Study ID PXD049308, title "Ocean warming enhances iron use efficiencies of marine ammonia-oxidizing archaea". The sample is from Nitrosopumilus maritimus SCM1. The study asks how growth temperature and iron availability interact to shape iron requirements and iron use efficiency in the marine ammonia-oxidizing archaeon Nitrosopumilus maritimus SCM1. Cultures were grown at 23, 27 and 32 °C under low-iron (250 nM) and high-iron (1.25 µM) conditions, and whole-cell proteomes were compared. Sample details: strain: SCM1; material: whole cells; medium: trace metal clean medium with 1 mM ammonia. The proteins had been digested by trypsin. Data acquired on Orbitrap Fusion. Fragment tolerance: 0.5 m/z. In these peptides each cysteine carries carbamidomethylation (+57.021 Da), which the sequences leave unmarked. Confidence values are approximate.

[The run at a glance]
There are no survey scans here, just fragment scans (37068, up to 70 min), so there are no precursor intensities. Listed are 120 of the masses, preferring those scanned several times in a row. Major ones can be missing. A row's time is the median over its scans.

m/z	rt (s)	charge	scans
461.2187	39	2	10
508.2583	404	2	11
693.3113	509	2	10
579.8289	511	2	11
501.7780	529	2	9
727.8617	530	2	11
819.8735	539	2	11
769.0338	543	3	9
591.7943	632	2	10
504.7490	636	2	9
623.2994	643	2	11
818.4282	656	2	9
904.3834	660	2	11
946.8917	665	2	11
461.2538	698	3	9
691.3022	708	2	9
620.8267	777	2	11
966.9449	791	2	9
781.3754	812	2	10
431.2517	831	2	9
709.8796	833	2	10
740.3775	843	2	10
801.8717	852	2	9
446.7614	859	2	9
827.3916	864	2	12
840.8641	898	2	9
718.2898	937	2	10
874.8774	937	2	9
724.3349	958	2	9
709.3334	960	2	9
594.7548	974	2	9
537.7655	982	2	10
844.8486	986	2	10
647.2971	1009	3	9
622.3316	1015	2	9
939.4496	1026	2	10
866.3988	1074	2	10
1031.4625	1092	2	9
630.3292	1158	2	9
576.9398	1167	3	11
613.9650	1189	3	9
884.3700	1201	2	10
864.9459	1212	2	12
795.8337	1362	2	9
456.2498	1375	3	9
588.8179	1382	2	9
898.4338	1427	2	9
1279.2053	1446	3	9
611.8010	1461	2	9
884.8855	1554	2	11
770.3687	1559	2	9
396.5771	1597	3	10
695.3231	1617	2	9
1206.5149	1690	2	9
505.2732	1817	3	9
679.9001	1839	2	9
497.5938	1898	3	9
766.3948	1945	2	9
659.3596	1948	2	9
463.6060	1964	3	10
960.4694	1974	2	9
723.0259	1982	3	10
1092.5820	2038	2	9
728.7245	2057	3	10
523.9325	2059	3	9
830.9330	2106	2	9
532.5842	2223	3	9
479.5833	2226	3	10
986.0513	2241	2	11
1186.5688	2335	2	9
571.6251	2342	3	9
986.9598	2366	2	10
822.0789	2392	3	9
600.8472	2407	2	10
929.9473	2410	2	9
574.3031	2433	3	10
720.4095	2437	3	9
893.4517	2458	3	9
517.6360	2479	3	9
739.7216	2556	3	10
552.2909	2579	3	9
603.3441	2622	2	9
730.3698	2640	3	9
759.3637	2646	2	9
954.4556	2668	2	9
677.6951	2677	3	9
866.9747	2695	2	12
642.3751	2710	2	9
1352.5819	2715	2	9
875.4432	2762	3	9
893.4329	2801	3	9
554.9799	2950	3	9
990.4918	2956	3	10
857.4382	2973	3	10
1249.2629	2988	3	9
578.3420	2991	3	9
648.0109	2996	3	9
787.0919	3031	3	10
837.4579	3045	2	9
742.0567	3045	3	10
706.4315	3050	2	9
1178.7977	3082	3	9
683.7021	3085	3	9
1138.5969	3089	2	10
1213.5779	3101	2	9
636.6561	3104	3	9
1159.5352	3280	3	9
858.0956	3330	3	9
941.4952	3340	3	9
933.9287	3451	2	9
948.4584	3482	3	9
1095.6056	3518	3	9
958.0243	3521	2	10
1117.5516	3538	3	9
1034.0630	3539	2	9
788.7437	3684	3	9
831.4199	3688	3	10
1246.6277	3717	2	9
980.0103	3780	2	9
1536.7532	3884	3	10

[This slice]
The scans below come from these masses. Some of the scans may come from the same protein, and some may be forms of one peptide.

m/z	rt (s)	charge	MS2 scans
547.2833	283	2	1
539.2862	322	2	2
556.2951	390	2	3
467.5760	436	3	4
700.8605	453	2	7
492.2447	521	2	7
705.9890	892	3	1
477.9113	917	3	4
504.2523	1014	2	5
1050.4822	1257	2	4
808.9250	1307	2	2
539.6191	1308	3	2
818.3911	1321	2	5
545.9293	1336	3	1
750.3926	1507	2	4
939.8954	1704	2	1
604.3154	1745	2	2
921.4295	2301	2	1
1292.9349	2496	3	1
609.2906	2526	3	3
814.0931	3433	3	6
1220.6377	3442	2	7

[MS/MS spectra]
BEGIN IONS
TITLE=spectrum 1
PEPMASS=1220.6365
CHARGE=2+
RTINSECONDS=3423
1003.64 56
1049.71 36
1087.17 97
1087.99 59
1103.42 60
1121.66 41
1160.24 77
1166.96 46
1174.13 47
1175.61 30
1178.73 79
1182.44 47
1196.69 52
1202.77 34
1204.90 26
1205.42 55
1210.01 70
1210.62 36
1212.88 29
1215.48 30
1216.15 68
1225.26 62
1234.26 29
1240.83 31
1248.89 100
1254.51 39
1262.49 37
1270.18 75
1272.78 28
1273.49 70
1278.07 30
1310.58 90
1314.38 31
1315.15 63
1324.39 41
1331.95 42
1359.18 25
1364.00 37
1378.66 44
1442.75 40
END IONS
What each peak is: 1215.48: y11-NH3, 1442.75: y13
Candidate sequences: {"LANDLAWTIPIVLDVDEETANK": "about even"}

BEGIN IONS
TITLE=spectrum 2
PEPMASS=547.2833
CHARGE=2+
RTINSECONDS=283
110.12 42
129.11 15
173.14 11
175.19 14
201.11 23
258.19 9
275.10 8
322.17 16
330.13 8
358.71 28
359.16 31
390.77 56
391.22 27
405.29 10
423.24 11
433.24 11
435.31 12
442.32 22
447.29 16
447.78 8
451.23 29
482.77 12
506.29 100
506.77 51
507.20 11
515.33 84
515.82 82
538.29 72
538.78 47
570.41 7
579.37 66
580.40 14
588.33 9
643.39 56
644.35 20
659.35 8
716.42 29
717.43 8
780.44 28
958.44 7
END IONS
What each peak is: 110.12: imm. H, 173.14: a2, 175.19: y1, 201.11: b2, 322.17: y2, 330.13: b6 2+, 390.77: y6 2+, 423.24: a4, 433.24: b4-H2O, 435.31: y3, 447.29: y7 2+, 451.23: b4, 482.77: y8 2+, 506.29: y4, 538.29: precursor-H2O 2+, 570.41: b5-H2O, 588.33: b5, 643.39: y5, 644.35: y5 isotope, 659.35: b6, 780.44: y6
Candidate sequences: {"EAIHHAIM(ox)R": "almost certain"}

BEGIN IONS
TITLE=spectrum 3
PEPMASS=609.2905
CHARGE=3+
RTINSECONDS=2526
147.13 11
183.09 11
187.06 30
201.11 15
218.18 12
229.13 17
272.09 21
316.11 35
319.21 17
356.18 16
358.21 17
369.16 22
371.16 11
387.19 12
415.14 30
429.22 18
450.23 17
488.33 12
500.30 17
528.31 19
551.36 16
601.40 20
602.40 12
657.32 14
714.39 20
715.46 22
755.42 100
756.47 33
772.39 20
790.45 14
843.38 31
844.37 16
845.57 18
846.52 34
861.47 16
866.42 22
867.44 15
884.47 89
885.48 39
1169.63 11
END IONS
What each peak is: 147.13: y1, 187.06: b2, 201.11: y2-NH3, 218.18: y2, 316.11: b3, 319.21: y3, 415.14: b4, 450.23: y4, 500.30: a5, 528.31: b5, 551.36: y5, 657.32: b6, 755.42: y7, 756.47: y7 isotope, 772.39: b7, 843.38: b8, 844.37: b8 isotope, 866.42: y8-H2O, 867.44: y8-H2O isotope, 884.47: y8, 885.48: y8 isotope, 1169.63: y11
Candidate sequences: {"ADEVLEDAVEFGTMTAK": "almost certain"}

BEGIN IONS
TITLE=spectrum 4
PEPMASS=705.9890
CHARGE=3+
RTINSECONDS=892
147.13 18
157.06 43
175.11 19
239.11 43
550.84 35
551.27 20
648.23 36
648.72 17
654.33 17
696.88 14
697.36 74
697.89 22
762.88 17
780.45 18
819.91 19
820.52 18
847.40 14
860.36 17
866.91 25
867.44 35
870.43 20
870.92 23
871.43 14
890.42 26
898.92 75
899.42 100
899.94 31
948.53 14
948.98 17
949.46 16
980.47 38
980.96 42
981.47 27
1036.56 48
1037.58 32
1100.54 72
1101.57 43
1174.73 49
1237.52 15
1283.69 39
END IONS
What each peak is: 147.13: y1, 157.06: b2, 550.84: y10 2+, 654.33: y18 3+, 762.88: y14 2+, 780.45: a8, 819.91: y15 2+, 847.40: y7, 867.44: b17-H2O 2+, 870.43: y16 2+, 898.92: y17 2+, 980.47: y18 2+, 1100.54: y10, 1101.57: y10 isotope, 1237.52: y11
Candidate sequences: {"GVYGTNDTAHPGVAYTM(ox)SMK": "more likely than not", "GVYGTNDTAHPGVAYTMSM(ox)K": "less likely"}
The doubt is over which residue is modified.

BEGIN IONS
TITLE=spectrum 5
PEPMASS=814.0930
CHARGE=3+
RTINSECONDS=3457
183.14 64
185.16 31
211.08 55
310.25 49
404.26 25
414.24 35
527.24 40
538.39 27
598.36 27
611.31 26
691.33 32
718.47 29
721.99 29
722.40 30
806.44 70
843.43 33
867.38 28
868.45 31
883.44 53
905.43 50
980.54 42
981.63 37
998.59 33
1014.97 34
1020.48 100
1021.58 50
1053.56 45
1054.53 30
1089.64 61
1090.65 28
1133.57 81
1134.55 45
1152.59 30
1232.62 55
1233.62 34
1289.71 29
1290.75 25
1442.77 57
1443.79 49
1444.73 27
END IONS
What each peak is: 185.16: b2, 414.24: b4, 527.24: b5, 598.36: b6, 691.33: y6, 721.99: y13 2+, 806.44: y7, 867.38: b8-H2O, 868.45: b8-NH3, 905.43: y8, 980.54: b9-H2O, 998.59: b9, 1020.48: y9, 1021.58: y9 isotope, 1133.57: y10, 1134.55: y10 isotope, 1232.62: y11, 1233.62: y11 isotope, 1289.71: b12-H2O, 1290.75: b12-H2O isotope, 1442.77: y13, 1443.79: y13 isotope
Candidate sequences: {"LANDLAWTIPIVLDVDEETANK": "almost certain"}

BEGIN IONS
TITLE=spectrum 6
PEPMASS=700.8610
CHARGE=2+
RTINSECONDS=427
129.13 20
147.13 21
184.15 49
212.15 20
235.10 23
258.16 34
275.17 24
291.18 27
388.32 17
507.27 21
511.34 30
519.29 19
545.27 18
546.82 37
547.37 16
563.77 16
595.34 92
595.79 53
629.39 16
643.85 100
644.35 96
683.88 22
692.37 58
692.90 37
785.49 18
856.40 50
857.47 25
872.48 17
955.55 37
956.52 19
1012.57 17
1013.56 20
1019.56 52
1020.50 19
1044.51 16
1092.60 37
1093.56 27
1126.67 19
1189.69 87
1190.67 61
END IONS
What each peak is: 129.13: y1-H2O, 147.13: y1, 184.15: a2, 212.15: b2, 258.16: y2-NH3, 275.17: y2, 291.18: b3-H2O, 388.32: y3, 507.27: b9 2+, 519.29: y4, 545.27: b5, 546.82: y9 2+, 563.77: b10 2+, 595.34: y10 2+, 643.85: y11 2+, 785.49: y6, 856.40: y7, 857.47: y7 isotope, 955.55: y8, 956.52: y8 isotope, 1013.56: b9, 1092.60: y9, 1093.56: y9 isotope, 1126.67: b10, 1189.69: y10, 1190.67: y10 isotope
Candidate sequences: {"NPPHVAHEMLQK": "almost certain"}

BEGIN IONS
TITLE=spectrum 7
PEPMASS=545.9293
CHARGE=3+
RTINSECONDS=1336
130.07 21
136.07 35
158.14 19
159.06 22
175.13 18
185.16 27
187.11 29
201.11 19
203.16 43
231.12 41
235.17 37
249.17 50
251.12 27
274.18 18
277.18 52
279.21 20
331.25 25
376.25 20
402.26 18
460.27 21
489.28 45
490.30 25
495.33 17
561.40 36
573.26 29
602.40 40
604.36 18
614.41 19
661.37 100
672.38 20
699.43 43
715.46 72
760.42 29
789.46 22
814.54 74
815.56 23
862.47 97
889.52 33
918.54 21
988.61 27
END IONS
What each peak is: 130.07: y1-NH3, 158.14: a2, 561.40: y5, 789.46: y7, 918.54: y8
Candidate sequences: {"NATSNTEEDLATLEK": "highly likely"}

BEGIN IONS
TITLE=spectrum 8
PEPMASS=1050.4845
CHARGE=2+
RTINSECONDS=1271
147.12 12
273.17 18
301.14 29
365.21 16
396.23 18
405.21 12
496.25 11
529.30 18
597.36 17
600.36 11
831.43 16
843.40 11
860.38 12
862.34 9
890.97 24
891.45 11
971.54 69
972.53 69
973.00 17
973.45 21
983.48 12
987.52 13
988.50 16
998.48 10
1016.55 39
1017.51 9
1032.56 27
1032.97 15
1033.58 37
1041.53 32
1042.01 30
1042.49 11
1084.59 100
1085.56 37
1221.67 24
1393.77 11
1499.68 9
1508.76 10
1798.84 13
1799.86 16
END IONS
What each peak is: 147.12: y1, 365.21: y3, 496.25: y4, 597.36: y5, 831.43: y7, 862.34: b9-NH3, 890.97: y17 2+, 972.53: y18 2+, 987.52: y9, 988.50: a10, 998.48: b10-H2O, 1016.55: b10, 1017.51: b10 isotope, 1041.53: precursor-H2O 2+, 1084.59: y10, 1085.56: y10 isotope, 1221.67: y11, 1393.77: y13, 1508.76: y14
Candidate sequences: {"GVYGTNDTAHPGVAYTMSMK": "almost certain"}

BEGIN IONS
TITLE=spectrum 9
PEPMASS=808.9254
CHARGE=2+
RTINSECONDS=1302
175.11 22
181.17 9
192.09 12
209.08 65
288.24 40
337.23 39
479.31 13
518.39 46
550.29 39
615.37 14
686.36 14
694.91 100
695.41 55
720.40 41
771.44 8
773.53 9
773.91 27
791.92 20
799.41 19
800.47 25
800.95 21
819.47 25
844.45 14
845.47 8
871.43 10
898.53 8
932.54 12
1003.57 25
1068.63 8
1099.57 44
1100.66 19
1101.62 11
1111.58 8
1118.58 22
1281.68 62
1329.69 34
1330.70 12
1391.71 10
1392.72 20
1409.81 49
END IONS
What each peak is: 175.11: y1, 288.24: y2, 518.39: y4, 550.29: b9 2+, 615.37: y5-H2O, 694.91: y11 2+, 773.53: b6, 844.45: y7, 845.47: y7 isotope, 1099.57: b9, 1100.66: b9 isotope, 1111.58: y9-NH3, 1329.69: b11, 1330.70: b11 isotope
Candidate sequences: {"IDFIQRPNDTEIR": "highly likely"}

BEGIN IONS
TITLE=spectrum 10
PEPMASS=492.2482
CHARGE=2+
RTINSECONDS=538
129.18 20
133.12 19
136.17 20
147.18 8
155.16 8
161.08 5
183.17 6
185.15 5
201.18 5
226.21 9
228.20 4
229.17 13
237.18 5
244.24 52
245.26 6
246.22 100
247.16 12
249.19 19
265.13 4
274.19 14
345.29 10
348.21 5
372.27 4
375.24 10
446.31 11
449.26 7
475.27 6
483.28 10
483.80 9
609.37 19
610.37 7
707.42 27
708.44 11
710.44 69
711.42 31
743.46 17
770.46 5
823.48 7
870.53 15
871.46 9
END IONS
What each peak is: 129.18: y1-H2O, 133.12: a1, 136.17: imm. Y, 147.18: y1, 226.21: y2-H2O, 244.24: y2, 246.22: a2, 274.19: b2, 345.29: y3, 375.24: b3, 446.31: y4, 483.28: precursor-H2O 2+, 609.37: y5, 610.37: y5 isotope, 710.44: y6, 711.42: y6 isotope, 823.48: y7
Candidate sequences: {"CLTYTTPK": "almost certain"}

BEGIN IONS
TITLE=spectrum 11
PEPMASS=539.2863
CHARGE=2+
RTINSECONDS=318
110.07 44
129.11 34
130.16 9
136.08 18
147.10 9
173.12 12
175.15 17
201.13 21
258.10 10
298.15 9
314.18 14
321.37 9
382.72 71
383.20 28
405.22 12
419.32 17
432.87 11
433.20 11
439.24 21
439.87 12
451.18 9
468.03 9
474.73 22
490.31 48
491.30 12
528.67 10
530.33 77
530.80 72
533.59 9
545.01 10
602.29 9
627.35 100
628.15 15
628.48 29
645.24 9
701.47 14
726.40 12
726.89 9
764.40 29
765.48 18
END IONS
Relative to scan 2, this peptide measures about 15.99 Da lighter. Shared peaks include that scan's b2, b4 and y1. Shifted by that mass, divided by the ion's charge: that scan's y3 to 419.32, y4 to 490.31, y5 to 627.35, y6 to 764.40, y6 2+ to 382.72.
What each peak is: 110.07: imm. H, 173.12: a2, 175.15: y1, 201.13: b2, 314.18: b3, 382.72: y6 2+, 419.32: y3, 433.20: b4-H2O, 439.24: y7 2+, 451.18: b4, 490.31: y4, 491.30: y4 isotope, 530.33: precursor-H2O 2+, 627.35: y5, 764.40: y6, 765.48: y6 isotope
Candidate sequences: {"EAIHHAIMR": "almost certain"}

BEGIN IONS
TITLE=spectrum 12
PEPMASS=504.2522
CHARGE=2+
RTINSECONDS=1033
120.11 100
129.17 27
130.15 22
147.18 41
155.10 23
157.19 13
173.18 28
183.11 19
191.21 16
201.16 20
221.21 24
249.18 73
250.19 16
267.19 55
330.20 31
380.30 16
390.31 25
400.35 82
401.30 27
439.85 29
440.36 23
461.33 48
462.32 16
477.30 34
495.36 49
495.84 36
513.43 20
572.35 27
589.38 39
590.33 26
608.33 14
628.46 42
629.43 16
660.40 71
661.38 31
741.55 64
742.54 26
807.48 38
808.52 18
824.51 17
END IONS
What each peak is: 120.11: imm. F, 129.17: y1-H2O, 147.18: y1, 173.18: a2, 183.11: b2-H2O, 201.16: b2, 330.20: b3-H2O, 390.31: y3, 439.85: y8 2+, 461.33: y4, 462.32: y4 isotope, 495.36: precursor-H2O 2+, 572.35: y5-NH3, 589.38: y5, 660.40: y6, 661.38: y6 isotope, 807.48: y7, 808.52: y7 isotope
Candidate sequences: {"EAFAQAGWK": "almost certain"}

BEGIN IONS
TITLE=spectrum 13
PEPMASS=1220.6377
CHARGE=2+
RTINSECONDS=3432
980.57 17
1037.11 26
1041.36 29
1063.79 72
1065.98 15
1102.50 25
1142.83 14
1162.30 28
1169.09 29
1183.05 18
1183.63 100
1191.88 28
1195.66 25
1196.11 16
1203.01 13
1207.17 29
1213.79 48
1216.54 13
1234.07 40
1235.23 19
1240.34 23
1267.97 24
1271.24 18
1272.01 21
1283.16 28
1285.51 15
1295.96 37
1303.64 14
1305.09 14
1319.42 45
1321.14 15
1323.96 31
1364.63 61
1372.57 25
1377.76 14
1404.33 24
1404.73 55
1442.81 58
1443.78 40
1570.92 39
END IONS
What each peak is: 980.57: b9-H2O, 1442.81: y13, 1443.78: y13 isotope
Candidate sequences: {"LANDLAWTIPIVLDVDEETANK": "about even"}

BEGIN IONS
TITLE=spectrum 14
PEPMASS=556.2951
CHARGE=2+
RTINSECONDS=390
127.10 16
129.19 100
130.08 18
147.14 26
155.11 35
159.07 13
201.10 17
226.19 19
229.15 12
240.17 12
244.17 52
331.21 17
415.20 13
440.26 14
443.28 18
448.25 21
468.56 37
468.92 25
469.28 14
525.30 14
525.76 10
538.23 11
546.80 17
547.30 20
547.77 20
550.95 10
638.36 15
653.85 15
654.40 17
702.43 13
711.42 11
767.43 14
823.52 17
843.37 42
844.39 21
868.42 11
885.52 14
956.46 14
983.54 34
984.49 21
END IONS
Compared with scan 10, the neutral mass is about 128.09 Da heavier. The peaks in common include scan 10's y1, y2 and y7.
What each peak is: 129.19: y1-H2O, 147.14: y1, 226.19: y2-H2O, 244.17: y2, 547.30: precursor-H2O 2+, 767.43: b6, 823.52: y7, 868.42: b7, 983.54: y8, 984.49: y8 isotope
Candidate sequences: {"KCLTYTTPK": "almost certain"}

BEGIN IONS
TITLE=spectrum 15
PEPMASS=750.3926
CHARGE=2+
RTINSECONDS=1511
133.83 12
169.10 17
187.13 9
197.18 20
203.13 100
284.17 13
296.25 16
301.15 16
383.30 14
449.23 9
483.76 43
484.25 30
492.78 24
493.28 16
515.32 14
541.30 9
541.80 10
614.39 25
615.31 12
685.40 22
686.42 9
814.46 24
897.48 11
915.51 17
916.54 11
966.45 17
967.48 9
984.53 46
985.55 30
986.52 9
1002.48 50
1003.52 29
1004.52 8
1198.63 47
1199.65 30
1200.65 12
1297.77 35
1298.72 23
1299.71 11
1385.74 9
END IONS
What each peak is: 203.13: y2, 284.17: y3-H2O or b2-NH3, 301.15: b2, 383.30: y4-H2O, 515.32: b4, 614.39: b5, 615.31: b5 isotope, 685.40: b6, 686.42: y7, 814.46: b7, 897.48: b8-H2O, 915.51: b8, 916.54: b8 isotope, 984.53: b9-H2O, 985.55: y10, 986.52: y10 isotope, 1002.48: b9, 1003.52: b9 isotope, 1198.63: b11, 1199.65: y12, 1200.65: y12 isotope, 1297.77: b12, 1298.72: b12 isotope
Candidate sequences: {"HYTLVAETSPVVSP": "almost certain"}

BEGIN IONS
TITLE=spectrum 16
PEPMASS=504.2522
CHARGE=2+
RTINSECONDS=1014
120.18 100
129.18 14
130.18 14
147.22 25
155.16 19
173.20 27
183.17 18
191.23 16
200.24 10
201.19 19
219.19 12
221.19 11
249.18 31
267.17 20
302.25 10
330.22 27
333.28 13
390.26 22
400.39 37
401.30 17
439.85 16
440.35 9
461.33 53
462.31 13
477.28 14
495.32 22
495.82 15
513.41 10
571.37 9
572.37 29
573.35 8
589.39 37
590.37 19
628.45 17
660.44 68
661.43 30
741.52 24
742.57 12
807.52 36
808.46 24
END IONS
The same precursor as scan 12 and at about the same time. The peaks in common include scan 12's b2, y1, y3, y4, y5, y6, y7 and y8 2+.
What each peak is: 120.18: imm. F, 129.18: y1-H2O, 130.18: y1-NH3, 147.22: y1, 173.20: a2, 183.17: b2-H2O, 201.19: b2, 330.22: b3-H2O, 333.28: y2, 390.26: y3, 439.85: y8 2+, 461.33: y4, 462.31: y4 isotope, 495.32: precursor-H2O 2+, 572.37: y5-NH3, 573.35: y5-NH3 isotope, 589.39: y5, 590.37: y5 isotope, 660.44: y6, 661.43: y6 isotope, 807.52: y7, 808.46: y7 isotope
Candidate sequences: {"EAFAQAGWK": "almost certain"}

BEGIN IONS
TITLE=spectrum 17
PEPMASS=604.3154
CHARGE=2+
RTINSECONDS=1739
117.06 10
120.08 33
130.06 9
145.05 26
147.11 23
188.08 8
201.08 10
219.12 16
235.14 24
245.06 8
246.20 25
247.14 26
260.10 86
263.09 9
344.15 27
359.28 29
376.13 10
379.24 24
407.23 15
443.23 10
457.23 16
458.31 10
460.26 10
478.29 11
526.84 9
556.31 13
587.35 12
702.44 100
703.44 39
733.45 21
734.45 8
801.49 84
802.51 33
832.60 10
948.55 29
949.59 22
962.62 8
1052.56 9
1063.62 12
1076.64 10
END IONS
What each peak is: 117.06: a2, 120.08: imm. F, 130.06: y1-NH3, 145.05: b2, 147.11: y1, 246.20: y2, 260.10: b3, 359.28: y3, 379.24: a4, 407.23: b4, 458.31: y4, 478.29: a5, 587.35: y5, 702.44: y6, 703.44: y6 isotope, 801.49: y7, 802.51: y7 isotope, 948.55: y8, 949.59: y8 isotope, 1063.62: y9
Candidate sequences: {"SGDFVDEVIVK": "almost certain"}

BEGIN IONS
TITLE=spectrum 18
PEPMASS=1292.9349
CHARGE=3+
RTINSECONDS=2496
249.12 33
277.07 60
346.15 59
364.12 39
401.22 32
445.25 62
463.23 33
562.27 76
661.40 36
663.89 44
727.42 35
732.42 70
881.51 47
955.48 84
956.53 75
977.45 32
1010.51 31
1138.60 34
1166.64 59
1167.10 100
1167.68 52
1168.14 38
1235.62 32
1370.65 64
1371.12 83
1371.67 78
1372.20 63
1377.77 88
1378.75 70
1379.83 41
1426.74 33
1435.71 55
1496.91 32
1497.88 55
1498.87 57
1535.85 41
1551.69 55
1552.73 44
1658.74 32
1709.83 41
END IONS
What each peak is: 249.12: a2, 277.07: b2, 346.15: b3-H2O, 364.12: b3, 445.25: b4-H2O, 463.23: b4, 562.27: y5 or b5, 661.40: y6, 732.42: y7, 1138.60: y10, 1371.12: y26 2+, 1551.69: y14, 1552.73: y14 isotope, 1658.74: y31 2+ or b31 2+
Candidate sequences: {"FESVVDMTVEPSSPHIDDGALVGIENENYAVNEDGK": "highly likely"}

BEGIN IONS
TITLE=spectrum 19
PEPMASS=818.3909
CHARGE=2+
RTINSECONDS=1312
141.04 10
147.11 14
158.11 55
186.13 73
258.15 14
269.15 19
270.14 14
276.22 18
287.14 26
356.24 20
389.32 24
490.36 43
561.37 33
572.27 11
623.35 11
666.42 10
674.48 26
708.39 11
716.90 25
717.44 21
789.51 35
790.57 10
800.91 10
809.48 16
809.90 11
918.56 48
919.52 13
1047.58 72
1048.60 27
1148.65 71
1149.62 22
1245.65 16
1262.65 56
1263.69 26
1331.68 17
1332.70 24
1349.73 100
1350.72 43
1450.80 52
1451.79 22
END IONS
Same neutral mass as scan 7, in a different charge state and at about the same time. Shared peaks include that scan's y5, y7 and y8.
What each peak is: 147.11: y1, 158.11: a2, 186.13: b2, 258.15: y2-H2O, 269.15: b3-H2O, 276.22: y2, 287.14: b3, 356.24: b4-H2O, 389.32: y3, 490.36: y4, 561.37: y5, 572.27: b6-NH3, 666.42: y12-H2O 2+, 674.48: y6, 716.90: y13-H2O 2+, 789.51: y7, 790.57: y7 isotope, 809.48: precursor-H2O 2+, 918.56: y8, 919.52: y8 isotope, 1047.58: y9, 1048.60: y9 isotope, 1148.65: y10, 1149.62: y10 isotope, 1245.65: y11-NH3, 1262.65: y11, 1263.69: y11 isotope, 1331.68: y12-H2O, 1332.70: y12-NH3 or a13, 1349.73: y12, 1350.72: y12 isotope, 1450.80: y13, 1451.79: y13 isotope
Candidate sequences: {"NATSNTEEDLATLEK": "almost certain"}

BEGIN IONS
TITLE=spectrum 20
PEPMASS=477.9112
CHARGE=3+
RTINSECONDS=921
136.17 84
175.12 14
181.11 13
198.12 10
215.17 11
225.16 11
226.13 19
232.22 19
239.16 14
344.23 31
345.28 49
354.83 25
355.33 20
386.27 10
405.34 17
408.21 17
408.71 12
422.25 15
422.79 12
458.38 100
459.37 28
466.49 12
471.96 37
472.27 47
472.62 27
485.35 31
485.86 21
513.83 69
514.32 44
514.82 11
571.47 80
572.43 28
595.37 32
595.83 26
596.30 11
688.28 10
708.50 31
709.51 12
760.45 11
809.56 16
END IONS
What each peak is: 136.17: imm. Y, 175.12: y1, 215.17: a2 or y2-NH3, 225.16: b2-H2O, 226.13: b2-NH3, 232.22: y2, 345.28: y3, 354.83: y6 2+, 405.34: y7 2+, 422.25: b7-H2O 2+, 458.38: y4, 459.37: y4 isotope, 472.27: precursor-H2O 3+, 485.35: y8 2+, 513.83: y9 2+, 571.47: y5, 572.43: y5 isotope, 595.37: y10 2+, 708.50: y6, 709.51: y6 isotope, 809.56: y7
Candidate sequences: {"QNYGCTHIIIGR": "almost certain"}

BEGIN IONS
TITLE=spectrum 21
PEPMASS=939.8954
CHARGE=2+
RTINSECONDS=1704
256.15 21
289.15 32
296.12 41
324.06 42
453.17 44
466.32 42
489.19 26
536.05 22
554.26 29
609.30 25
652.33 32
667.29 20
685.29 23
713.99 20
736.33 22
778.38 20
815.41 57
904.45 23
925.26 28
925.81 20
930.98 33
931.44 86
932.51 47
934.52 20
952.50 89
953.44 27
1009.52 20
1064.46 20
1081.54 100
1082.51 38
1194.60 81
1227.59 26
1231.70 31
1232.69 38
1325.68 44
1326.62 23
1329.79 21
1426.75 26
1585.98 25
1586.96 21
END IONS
What each peak is: 289.15: y2, 296.12: a2, 324.06: b2, 453.17: b3, 489.19: y4, 554.26: b4, 652.33: y5, 667.29: b5-H2O, 685.29: b5, 713.99: y11 2+, 778.38: y12 2+, 815.41: y6, 930.98: precursor-H2O 2+, 934.52: y7-H2O, 952.50: y7, 953.44: y7 isotope, 1064.46: b8, 1081.54: y8, 1082.51: y8 isotope, 1194.60: y9, 1227.59: b9, 1325.68: y10, 1326.62: y10 isotope, 1426.75: y11
Candidate sequences: {"CYETMIEHYYAENR": "almost certain"}

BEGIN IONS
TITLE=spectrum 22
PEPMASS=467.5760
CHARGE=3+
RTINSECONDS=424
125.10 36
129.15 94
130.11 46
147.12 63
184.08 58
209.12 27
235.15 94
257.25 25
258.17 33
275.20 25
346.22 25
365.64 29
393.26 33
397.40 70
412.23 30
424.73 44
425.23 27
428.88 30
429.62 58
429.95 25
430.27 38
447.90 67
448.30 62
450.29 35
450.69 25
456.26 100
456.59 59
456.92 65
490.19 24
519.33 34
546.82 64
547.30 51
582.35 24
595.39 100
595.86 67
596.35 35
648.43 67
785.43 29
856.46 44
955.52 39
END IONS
The same neutral mass as scan 6, in a different charge state and at about the same time. The peaks in common include scan 6's y1, y2, y4, y6, y7, y8, y9 2+ and y10 2+.
What each peak is: 129.15: y1-H2O, 147.12: y1, 184.08: a2, 257.25: y2-H2O, 275.20: y2, 393.26: y6 2+, 397.40: y10 3+, 428.88: y7 2+, 429.62: y11 3+, 519.33: y4, 546.82: y9 2+, 595.39: y10 2+, 648.43: y5, 785.43: y6, 856.46: y7, 955.52: y8
Candidate sequences: {"NPPHVAHEMLQK": "almost certain"}

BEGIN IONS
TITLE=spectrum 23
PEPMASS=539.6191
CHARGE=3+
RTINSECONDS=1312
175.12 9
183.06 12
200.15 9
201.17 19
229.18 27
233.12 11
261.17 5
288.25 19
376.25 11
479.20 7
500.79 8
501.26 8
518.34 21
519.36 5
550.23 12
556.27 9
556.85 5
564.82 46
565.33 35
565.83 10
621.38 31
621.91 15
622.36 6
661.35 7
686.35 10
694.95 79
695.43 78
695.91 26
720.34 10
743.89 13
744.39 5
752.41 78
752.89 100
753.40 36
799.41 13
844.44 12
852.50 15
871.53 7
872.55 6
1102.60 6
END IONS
The same neutral mass as scan 9, at another charge and at about the same time. The peaks in common include that scan's b9 2+, y1, y2, y4, y7 and y11 2+.
What each peak is: 175.12: y1, 201.17: a2, 229.18: b2, 288.25: y2, 376.25: b3, 500.79: y8 2+, 518.34: y4, 519.36: y4 isotope, 550.23: b9 2+, 564.82: y9 2+, 621.38: y10 2+, 694.95: y11 2+, 752.41: y12 2+, 844.44: y7, 852.50: b7-H2O
Candidate sequences: {"IDFIQRPNDTEIR": "almost certain"}

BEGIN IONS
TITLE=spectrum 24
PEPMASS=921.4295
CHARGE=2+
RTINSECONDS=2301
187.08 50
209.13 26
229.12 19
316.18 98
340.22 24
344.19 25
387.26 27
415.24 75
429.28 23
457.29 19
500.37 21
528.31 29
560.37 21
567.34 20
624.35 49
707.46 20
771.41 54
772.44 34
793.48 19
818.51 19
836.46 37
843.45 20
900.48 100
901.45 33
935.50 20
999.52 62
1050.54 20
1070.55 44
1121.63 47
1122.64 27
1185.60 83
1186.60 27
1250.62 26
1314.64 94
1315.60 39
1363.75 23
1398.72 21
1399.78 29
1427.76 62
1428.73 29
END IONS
Compared with scan 3, the neutral mass is about 15.99 Da heavier. Recurring here: that scan's b2, b3, b4, b5 and b8. Moved by the same mass: that scan's y5 to 567.34, y7 to 771.41, y8 to 900.48, y11 to 1185.60.
What each peak is: 187.08: b2, 316.18: b3, 387.26: a4, 415.24: b4, 500.37: y9 2+ or a5, 528.31: b5, 567.34: y5, 624.35: y6, 771.41: y7, 843.45: b8, 900.48: y8, 901.45: y8 isotope, 999.52: y9, 1070.55: y10, 1185.60: y11, 1186.60: y11 isotope, 1314.64: y12, 1315.60: y12 isotope, 1427.76: y13, 1428.73: y13 isotope
Candidate sequences: {"ADEVLEDAVEFGTM(ox)TAK": "almost certain"}

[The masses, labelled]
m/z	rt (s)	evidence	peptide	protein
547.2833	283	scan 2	EAIHHAIM(ox)R	sat
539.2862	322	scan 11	EAIHHAIMR	sat
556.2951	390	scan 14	KCLTYTTPK	sat
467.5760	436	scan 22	NPPHVAHEMLQK	sat
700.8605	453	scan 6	NPPHVAHEMLQK	sat
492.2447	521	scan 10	CLTYTTPK	sat
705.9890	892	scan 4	GVYGTNDTAHPGVAYTM(ox)SMK (site uncertain)	sat
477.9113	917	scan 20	QNYGCTHIIIGR	sat
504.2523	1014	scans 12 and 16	EAFAQAGWK	sat
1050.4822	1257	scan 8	GVYGTNDTAHPGVAYTMSMK	sat
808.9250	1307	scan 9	IDFIQRPNDTEIR	sat
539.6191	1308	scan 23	IDFIQRPNDTEIR	sat
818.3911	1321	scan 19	NATSNTEEDLATLEK	SHOCT domain-containing protein (A9A3I5)
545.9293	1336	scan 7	NATSNTEEDLATLEK	SHOCT domain-containing protein (A9A3I5)
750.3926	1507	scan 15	HYTLVAETSPVVSP	Uncharacterized protein (A9A167)
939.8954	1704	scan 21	CYETMIEHYYAENR	sat
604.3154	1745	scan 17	SGDFVDEVIVK	sat
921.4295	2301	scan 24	ADEVLEDAVEFGTM(ox)TAK	SHOCT domain-containing protein (A9A3I5)
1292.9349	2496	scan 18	FESVVDMTVEPSSPHIDDGALVGIENENYAVNEDGK	Uncharacterized protein (A9A167)
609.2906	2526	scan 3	ADEVLEDAVEFGTMTAK	SHOCT domain-containing protein (A9A3I5)
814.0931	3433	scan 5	LANDLAWTIPIVLDVDEETANK	sat
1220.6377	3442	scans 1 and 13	LANDLAWTIPIVLDVDEETANK (uncertain)	sat, if the peptide is right

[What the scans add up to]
- Scans 2, 4, 5, 6, 8, 9, 10, 11, 12, 14, 16, 17, 20, 21, 22 and 23: 11 peptides of Sulfate adenylyltransferase (sat, A9A541). These scans cover residues 68-89, 125-144, 152-164, 175-183, 192-203, 223-247, 264-284 and 323-331 of its 380 residues. Scans 1 and 13 may belong here too.
- Scans 3, 7, 19 and 24: 2 peptides of SHOCT domain-containing protein (Nmar_1021, A9A3I5). These scans cover residues 28-44 and 81-95 of its 121 residues.
- Scans 15 and 18: 2 peptides of Uncharacterized protein (Nmar_0457, A9A167). These scans cover residues 37-72 and 74-87 of its 87 residues.